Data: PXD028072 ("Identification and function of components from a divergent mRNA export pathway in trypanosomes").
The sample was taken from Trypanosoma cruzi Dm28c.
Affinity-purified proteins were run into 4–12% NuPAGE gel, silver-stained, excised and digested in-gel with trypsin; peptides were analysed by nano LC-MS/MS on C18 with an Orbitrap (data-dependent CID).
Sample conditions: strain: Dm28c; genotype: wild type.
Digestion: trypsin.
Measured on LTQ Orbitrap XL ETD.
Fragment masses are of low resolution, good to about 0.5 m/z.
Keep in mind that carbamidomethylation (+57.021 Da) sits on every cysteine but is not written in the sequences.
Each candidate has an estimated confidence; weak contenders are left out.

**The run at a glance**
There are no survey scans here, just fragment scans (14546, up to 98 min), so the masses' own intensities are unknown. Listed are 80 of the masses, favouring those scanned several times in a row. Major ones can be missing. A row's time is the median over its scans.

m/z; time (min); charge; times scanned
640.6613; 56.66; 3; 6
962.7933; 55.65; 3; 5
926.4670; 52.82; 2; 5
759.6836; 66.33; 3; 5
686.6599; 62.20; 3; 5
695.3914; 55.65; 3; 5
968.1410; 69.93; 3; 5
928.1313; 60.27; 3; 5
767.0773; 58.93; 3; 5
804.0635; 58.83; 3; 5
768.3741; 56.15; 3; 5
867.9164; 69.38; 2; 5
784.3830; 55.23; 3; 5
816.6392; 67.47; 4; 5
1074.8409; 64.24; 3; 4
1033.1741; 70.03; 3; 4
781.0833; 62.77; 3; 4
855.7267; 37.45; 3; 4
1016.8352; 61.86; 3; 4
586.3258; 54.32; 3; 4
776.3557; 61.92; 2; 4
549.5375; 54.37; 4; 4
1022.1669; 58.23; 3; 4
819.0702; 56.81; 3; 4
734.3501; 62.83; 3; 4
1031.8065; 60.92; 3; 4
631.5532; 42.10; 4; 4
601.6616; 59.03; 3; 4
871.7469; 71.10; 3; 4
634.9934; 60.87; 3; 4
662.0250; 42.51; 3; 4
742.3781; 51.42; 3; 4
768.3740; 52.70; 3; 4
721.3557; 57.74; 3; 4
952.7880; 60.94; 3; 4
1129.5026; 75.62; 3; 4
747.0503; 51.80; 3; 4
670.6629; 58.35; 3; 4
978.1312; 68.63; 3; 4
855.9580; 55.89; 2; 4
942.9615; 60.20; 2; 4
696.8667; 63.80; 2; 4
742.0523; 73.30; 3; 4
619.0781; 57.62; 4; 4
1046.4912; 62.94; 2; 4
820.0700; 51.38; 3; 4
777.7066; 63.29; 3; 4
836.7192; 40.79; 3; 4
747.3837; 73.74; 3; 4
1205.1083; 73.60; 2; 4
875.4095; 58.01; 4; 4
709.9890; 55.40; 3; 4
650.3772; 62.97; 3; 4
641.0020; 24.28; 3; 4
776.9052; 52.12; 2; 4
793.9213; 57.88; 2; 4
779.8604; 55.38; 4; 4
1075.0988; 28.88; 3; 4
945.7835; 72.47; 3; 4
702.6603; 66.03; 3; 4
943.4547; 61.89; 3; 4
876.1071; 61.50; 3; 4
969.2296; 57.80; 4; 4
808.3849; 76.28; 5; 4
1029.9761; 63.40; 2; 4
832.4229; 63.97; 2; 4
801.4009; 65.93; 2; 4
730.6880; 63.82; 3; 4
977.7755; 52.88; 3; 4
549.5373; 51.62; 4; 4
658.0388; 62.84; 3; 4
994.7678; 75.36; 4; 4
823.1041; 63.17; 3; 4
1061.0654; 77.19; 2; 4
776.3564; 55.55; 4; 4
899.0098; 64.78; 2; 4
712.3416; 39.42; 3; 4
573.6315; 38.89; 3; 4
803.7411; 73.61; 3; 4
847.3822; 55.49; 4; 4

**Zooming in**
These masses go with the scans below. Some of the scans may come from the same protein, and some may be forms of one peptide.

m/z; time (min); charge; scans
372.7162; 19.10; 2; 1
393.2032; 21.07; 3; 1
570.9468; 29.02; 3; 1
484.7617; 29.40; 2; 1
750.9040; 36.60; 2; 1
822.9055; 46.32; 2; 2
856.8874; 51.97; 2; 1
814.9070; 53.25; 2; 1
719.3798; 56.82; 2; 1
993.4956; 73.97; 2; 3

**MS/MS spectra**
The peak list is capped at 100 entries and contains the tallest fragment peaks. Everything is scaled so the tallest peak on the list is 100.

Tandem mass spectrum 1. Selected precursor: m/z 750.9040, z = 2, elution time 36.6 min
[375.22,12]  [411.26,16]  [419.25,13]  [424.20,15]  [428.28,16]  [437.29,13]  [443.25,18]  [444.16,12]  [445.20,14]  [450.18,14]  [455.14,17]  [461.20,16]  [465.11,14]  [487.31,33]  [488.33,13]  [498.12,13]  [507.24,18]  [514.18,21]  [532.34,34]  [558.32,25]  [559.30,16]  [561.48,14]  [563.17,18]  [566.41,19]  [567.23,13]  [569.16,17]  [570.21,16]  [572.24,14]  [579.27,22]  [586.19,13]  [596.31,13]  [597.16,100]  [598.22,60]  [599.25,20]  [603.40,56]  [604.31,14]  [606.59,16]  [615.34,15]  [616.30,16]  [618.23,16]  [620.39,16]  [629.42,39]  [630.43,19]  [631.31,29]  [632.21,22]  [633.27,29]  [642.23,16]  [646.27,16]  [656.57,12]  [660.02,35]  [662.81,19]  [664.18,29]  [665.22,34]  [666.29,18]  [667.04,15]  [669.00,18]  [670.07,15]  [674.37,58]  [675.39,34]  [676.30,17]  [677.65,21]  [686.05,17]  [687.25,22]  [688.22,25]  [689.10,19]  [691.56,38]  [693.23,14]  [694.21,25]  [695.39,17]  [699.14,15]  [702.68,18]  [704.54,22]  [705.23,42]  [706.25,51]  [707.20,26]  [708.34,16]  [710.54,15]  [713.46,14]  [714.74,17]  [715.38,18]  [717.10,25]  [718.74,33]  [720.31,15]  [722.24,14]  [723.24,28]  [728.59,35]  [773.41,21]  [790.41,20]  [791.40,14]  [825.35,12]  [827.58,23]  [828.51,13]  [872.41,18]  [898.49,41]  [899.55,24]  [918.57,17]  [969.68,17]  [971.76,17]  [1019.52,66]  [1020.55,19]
Fragment matches:
y4: 487.31
y5 +A: 558.32
y6 +A: 629.42
y7 +V: 728.59
y8 +V: 827.58
y9 +A: 898.49
y10 +A: 969.68
b4: 461.20
b5 +A: 532.34
b6 +A: 603.40
b7 +A: 674.37
b8 +V: 773.41
b9 +V: 872.41
b4-H2O: 443.25
b5-H2O: 514.18
y4 isotope: 488.33
b6 isotope: 604.31
y6 isotope: 630.43
b7 isotope: 675.39
y8 isotope: 828.51
y9 isotope: 899.55
Call: [+42.0106]-TSTEAAAVVAAPSKR
How sure: almost certain

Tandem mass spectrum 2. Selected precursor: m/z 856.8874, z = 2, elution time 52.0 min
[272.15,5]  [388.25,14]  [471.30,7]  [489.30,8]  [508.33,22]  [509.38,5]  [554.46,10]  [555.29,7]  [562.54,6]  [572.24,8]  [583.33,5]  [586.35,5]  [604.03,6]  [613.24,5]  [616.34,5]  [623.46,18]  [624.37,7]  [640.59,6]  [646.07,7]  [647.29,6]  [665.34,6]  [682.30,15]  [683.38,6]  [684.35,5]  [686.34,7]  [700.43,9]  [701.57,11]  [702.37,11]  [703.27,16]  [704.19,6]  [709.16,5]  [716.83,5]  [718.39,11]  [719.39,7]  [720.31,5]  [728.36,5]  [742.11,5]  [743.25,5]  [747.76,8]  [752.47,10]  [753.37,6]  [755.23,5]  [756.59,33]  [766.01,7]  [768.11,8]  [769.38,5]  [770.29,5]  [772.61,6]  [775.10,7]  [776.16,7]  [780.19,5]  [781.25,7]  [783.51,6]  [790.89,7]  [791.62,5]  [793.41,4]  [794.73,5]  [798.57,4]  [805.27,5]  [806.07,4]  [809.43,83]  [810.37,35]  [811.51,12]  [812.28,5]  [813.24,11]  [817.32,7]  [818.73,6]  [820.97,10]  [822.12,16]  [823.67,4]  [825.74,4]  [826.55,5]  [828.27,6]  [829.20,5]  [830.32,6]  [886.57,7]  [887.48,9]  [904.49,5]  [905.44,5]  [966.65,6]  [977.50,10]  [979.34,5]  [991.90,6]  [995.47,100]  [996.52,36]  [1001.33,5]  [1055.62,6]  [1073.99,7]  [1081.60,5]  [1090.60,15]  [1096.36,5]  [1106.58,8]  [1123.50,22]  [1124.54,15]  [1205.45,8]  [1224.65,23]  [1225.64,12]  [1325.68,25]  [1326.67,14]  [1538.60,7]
Fragment matches:
y4: 508.33
y5 +D: 623.46
y6 +E: 752.47
y7 +G: 809.43
y8 +W: 995.47
y9 +Q: 1123.50
y10 +T: 1224.65
y11 +T: 1325.68
y12++ +W: 756.59
b3 +NSW: 388.25
b4 +T: 489.30
b6 +TQ: 718.39
b7 +W: 904.49
b9 +GE: 1090.60
y8-H2O: 977.50
y9-NH3: 1106.58
b4-H2O: 471.30
b5-H2O: 572.24
b6-H2O: 700.43
b7-NH3: 887.48
y4 isotope: 509.38
y5 isotope: 624.37
y6 isotope: 753.37
y7 isotope: 810.37
y8 isotope: 996.52
y9 isotope: 1124.54
y10 isotope: 1225.64
y11 isotope: 1326.67
Call: NSWTTQWGEDGYIR
How sure: almost certain

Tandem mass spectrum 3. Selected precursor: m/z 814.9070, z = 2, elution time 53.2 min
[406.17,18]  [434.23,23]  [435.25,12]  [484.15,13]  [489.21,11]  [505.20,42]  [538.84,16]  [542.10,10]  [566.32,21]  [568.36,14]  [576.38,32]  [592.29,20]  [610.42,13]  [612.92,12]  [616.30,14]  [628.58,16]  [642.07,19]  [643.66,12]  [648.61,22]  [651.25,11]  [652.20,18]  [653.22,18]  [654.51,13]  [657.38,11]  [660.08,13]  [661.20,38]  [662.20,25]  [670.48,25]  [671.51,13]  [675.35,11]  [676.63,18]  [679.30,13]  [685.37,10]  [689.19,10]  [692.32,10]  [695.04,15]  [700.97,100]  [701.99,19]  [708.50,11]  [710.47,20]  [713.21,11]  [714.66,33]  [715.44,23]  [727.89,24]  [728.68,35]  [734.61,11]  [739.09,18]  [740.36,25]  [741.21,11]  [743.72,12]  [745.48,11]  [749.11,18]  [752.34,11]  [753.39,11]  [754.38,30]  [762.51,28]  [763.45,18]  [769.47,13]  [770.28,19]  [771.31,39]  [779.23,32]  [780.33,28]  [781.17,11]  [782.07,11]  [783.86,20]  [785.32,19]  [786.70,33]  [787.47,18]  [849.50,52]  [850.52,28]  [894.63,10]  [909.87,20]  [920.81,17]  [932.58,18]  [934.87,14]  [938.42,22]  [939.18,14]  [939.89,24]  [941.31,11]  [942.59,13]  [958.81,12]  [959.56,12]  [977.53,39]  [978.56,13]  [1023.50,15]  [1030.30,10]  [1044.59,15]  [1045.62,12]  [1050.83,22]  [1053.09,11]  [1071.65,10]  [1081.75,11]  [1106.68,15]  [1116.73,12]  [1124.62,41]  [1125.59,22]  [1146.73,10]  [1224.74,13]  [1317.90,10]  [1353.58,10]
Fragment matches:
y3 +MQR: 434.23
y5 +AA: 576.38
y6 +V: 675.35
y8 +SS: 849.50
y9 +Q: 977.53
y10 +F: 1124.62
b3 +YIE: 406.17
y6-H2O: 657.38
y9-H2O: 959.56
y4 or b4: 505.20
y7 or b6-H2O: 762.51
y8 isotope: 850.52
y9 isotope: 978.56
y10 isotope: 1125.59
Call: YIEVFQSSVAAMQR
How sure: almost certain

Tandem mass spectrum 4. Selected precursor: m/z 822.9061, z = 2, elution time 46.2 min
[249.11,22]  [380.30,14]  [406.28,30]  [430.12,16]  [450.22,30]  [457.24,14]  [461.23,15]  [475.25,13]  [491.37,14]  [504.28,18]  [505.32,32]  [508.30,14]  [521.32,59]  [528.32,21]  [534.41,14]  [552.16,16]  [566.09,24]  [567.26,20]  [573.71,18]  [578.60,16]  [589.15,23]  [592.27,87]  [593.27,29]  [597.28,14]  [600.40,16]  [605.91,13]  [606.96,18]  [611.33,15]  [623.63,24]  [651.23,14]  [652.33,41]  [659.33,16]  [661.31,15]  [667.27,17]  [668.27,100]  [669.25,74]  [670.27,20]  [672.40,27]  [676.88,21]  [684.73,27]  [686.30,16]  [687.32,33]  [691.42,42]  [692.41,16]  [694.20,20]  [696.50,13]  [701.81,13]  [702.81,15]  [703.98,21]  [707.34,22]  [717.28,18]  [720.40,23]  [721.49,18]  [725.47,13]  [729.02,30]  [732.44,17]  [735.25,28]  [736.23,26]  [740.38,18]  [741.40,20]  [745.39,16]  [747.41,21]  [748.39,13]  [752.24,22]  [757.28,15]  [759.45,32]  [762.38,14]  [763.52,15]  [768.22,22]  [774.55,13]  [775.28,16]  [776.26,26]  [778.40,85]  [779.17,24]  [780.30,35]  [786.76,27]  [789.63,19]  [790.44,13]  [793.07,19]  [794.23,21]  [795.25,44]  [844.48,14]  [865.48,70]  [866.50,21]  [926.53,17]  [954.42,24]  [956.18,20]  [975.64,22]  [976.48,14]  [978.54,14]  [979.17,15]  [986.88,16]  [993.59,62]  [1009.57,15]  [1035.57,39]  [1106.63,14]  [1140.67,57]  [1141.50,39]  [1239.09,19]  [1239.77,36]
Against scan 3, the neutral mass is about 16.00 Da heavier. Recurring here: that scan's b3. Moved by the same mass: scan 3's y3 to 450.22, y5 to 592.27, y6 to 691.42, y8 to 865.48, y9 to 993.59.
Fragment matches:
y3 +M[+15.9949]QR: 450.22
y4 +A: 521.32
y5 +A: 592.27
y6 +V: 691.42
y7 +S: 778.40
y8 +S: 865.48
y9 +Q: 993.59
y10 +F: 1140.67
y11 +V: 1239.77
y13++ +IE: 741.40
b3 +YIE: 406.28
b4 +V: 505.32
b5 +F: 652.33
b6 +Q: 780.30
b8 +SS: 954.42
y4-NH3: 504.28
b6-H2O: 762.38
b6-NH3: 763.52
b9-H2O: 1035.57
b10-H2O: 1106.63
y5 isotope: 593.27
y6 isotope: 692.41
y8 isotope: 866.50
y10 isotope: 1141.50
Call: YIEVFQSSVAAM[+15.9949]QR
How sure: almost certain

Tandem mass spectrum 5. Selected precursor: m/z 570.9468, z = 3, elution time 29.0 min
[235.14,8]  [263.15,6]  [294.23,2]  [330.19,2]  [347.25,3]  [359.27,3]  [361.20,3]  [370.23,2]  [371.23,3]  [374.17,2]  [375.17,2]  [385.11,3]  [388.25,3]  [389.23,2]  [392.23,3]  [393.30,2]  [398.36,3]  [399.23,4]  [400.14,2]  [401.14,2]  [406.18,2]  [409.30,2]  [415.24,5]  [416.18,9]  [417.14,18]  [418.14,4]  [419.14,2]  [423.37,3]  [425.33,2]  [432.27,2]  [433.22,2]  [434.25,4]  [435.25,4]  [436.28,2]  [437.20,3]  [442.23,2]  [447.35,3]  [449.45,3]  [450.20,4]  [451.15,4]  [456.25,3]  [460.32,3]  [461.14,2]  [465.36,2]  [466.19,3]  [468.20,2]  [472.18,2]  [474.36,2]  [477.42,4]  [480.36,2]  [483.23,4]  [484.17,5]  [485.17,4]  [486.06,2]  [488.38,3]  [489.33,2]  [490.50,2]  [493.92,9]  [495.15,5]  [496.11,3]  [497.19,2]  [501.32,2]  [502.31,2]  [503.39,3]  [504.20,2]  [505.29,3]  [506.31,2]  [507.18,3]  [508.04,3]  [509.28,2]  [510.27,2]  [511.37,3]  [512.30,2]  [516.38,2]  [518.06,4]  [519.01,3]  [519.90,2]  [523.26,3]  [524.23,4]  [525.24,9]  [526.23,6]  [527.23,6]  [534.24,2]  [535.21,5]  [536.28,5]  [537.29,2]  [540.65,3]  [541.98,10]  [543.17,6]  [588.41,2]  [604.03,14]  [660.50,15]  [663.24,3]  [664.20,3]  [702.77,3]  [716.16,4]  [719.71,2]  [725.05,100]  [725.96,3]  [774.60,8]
Fragment matches:
y10++: 604.03
y11++ +L: 660.50
y12++ +E: 725.05
y13++ +V: 774.60
b2 +YV: 263.15
b3 +E: 392.23
b4 +L: 505.29
a2: 235.14
Call: YVELTASTEEERQR
How sure: almost certain

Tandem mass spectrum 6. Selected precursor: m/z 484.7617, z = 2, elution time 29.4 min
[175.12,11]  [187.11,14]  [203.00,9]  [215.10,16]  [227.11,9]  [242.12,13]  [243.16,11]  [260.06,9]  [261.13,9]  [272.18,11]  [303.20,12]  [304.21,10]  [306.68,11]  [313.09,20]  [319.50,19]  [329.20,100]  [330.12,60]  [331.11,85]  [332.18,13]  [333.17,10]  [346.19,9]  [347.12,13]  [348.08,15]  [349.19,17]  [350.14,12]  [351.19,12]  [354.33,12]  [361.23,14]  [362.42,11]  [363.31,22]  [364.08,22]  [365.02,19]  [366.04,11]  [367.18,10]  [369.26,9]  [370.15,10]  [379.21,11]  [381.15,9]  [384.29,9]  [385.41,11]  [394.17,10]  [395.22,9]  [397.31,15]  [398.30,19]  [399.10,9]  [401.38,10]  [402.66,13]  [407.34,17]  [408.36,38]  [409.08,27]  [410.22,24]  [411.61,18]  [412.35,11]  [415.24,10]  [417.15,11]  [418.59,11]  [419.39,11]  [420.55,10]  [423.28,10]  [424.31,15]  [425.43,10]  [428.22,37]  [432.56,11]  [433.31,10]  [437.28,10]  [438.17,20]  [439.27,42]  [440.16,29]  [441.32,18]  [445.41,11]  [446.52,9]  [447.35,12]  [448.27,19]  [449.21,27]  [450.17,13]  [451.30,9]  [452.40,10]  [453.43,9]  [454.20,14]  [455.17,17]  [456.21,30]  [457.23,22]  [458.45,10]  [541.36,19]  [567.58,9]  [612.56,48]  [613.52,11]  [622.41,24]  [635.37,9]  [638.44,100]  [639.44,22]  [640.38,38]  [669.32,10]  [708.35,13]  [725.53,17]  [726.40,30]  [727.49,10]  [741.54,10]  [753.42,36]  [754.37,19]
Fragment matches:
y1 +R: 175.12
y2 +P: 272.18
y3 +G: 329.20
y5 +LV: 541.36
y6 +P: 638.44
y7 +S: 725.53
b4: 331.11
b7 +PLV: 640.38
b4-H2O: 313.09
a4: 303.20
b5 or y4: 428.22
y6 isotope: 639.44
Call: AGDSPLVGPR
How sure: almost certain

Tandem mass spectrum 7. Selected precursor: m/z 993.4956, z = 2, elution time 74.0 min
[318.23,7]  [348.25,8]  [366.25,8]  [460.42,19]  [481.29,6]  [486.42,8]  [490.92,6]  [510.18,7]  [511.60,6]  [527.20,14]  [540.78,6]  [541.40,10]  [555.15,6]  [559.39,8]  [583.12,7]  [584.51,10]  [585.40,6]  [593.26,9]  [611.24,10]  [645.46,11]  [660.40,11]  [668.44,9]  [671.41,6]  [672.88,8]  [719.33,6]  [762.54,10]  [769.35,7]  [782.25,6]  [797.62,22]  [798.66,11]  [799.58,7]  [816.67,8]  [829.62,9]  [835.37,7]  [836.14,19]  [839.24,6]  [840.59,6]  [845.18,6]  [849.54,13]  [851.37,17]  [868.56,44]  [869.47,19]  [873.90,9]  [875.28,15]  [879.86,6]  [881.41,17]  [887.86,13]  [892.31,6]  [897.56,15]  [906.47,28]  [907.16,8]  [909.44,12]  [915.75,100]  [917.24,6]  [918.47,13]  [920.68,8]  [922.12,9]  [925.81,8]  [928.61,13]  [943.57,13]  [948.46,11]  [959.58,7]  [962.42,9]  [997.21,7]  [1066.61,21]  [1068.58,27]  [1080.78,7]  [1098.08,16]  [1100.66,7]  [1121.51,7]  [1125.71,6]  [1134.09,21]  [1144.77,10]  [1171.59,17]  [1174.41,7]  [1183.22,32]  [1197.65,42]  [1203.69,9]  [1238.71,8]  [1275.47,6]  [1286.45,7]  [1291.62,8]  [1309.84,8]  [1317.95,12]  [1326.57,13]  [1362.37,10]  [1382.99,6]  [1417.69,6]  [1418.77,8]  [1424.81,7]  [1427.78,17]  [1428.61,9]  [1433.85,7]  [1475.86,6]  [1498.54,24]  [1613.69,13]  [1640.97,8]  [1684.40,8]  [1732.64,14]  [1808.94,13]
Fragment matches:
y6: 668.44
y7 +E: 797.62
y8 +A: 868.56
y10 +SI: 1068.58
y11 +E: 1197.65
y12 +E: 1326.57
y13 +T: 1427.78
y14 +A: 1498.54
y16 +YA: 1732.64
y17++ +P: 915.75
b6: 559.39
b7 +T: 660.40
b9 +EE: 918.47
y8-NH3: 851.37
b6-H2O: 541.40
b11-H2O: 1100.66
b12-H2O: 1171.59
a5: 460.42
y7 isotope: 798.66
y8 isotope: 869.47
y13 isotope: 1428.61
Call: GVPYAATEESIAEFFAGVK
How sure: almost certain

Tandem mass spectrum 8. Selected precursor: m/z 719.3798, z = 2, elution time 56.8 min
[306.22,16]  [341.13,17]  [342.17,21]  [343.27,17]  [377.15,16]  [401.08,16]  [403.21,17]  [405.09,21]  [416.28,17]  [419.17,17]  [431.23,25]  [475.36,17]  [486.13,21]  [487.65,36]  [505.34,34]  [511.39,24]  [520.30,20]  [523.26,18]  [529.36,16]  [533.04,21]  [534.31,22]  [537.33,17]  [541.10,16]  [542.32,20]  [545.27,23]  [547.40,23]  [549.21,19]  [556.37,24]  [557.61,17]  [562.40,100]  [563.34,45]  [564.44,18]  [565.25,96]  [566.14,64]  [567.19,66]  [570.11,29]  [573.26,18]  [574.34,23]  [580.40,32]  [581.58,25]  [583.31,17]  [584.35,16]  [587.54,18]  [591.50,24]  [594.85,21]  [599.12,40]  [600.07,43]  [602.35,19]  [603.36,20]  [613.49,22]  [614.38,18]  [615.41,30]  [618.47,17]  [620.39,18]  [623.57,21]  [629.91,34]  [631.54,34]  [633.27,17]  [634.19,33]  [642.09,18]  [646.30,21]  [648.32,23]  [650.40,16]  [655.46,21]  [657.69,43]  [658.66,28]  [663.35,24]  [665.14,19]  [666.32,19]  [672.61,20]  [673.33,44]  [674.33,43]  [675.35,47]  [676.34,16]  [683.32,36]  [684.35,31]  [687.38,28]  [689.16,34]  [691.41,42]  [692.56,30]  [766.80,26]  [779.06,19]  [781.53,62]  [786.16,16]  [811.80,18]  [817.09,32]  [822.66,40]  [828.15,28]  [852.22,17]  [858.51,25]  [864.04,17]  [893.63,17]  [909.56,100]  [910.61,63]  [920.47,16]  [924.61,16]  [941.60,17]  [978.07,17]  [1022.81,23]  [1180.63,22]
Fragment matches:
y2 +MR: 306.22
y4 +AQ: 505.34
y5 +G: 562.40
y7 +IF: 822.66
y8 +S: 909.56
y9 +L: 1022.81
y11 +GT: 1180.63
b5: 416.28
b6 +L: 529.36
y6-H2O: 691.41
b6-H2O: 511.39
b9-H2O: 858.51
y5 isotope: 563.34
y8 isotope: 910.61
Call: TGVGTLSIFGAQMR
How sure: highly likely

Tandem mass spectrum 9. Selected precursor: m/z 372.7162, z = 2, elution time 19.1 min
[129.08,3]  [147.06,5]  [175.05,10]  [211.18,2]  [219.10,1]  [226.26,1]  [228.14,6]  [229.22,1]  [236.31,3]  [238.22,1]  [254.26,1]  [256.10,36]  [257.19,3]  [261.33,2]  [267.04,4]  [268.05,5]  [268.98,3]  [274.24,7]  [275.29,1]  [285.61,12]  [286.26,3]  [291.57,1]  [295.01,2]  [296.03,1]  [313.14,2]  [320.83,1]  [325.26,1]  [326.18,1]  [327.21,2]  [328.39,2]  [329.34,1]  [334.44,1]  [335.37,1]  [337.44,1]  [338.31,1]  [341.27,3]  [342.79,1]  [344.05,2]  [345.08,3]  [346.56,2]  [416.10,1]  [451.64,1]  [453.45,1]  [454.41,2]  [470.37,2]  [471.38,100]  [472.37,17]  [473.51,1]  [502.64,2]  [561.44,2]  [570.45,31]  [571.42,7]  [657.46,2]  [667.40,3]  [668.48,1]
Fragment matches:
y4: 471.38
y4++: 236.31
y5 +V: 570.45
y5++: 285.61
b2 +SS: 175.05
b3 +V: 274.24
y1-H2O: 129.08
b3-H2O: 256.10
y4 isotope: 472.37
y5 isotope: 571.42
Call: SSVPLNK
How sure: more likely than not

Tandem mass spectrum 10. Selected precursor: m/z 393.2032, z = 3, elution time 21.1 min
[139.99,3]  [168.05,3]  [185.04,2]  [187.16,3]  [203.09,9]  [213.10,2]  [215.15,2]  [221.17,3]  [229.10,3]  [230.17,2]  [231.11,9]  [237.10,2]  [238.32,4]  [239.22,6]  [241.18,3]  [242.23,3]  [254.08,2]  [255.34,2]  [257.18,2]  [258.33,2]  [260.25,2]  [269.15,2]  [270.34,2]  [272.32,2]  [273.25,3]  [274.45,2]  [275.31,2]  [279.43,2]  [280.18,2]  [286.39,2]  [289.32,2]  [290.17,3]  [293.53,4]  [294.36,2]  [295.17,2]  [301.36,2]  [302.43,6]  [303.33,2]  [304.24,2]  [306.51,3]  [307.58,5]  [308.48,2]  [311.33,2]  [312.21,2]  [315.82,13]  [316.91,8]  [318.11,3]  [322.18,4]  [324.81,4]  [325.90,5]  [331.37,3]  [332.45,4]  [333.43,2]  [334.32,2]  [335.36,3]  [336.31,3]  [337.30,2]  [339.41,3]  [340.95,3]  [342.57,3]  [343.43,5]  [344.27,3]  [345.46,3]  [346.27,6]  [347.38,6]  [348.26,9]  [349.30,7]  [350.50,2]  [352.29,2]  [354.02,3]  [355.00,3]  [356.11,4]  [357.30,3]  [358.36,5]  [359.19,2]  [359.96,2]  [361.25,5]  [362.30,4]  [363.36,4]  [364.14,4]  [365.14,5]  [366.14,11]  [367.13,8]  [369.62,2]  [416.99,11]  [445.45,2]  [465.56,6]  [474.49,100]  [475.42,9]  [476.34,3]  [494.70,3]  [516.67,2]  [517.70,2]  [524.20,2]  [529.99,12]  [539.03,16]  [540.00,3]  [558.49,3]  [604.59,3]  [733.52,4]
Fragment matches:
y2 +KK: 275.31
y6: 733.52
y7++ +V: 416.99
y8++ +D: 474.49
y9++ +E: 539.03
b2 +TE: 231.11
b3 +D: 346.27
y9-H2O++: 529.99
a2: 203.09
Call: TEDVEESIKK
How sure: almost certain

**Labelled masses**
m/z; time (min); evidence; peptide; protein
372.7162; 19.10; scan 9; SSVPLNK (uncertain); Cysteine peptidase (A0A7J6XH38), if the peptide is right
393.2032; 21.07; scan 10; TEDVEESIKK; Heterogeneous nuclear ribonucleoprotein H/F (V5BF44)
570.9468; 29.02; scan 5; YVELTASTEEERQR; Heterogeneous nuclear ribonucleoprotein H/F (V5BF44)
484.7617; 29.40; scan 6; AGDSPLVGPR; Heterogeneous nuclear ribonucleoprotein H/F (V5BF44)
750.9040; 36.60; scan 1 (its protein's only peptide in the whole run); [+42.0106]-TSTEAAAVVAAPSKR; Nuclear segregation protein (V5BS50) (rests on one peptide)
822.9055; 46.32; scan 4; YIEVFQSSVAAM[+15.9949]QR; Heterogeneous nuclear ribonucleoprotein H/F (V5BF44)
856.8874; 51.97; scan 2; NSWTTQWGEDGYIR; Cysteine peptidase (A0A7J6XH38)
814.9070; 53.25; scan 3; YIEVFQSSVAAMQR; Heterogeneous nuclear ribonucleoprotein H/F (V5BF44)
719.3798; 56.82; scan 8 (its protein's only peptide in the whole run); TGVGTLSIFGAQMR; Bifunctional dihydrofolate reductase-thymidylate synthase (Q27793) (rests on one peptide)
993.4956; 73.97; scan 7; GVPYAATEESIAEFFAGVK; Heterogeneous nuclear ribonucleoprotein H/F (V5BF44)

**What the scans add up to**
- Scans 3, 4, 5, 6, 7 and 10: 5 peptides of Heterogeneous nuclear ribonucleoprotein H/F (TCDM_07178, V5BF44). These scans cover residues 78-87, 98-111, 222-231, 321-339 and 384-397 of its 424 residues.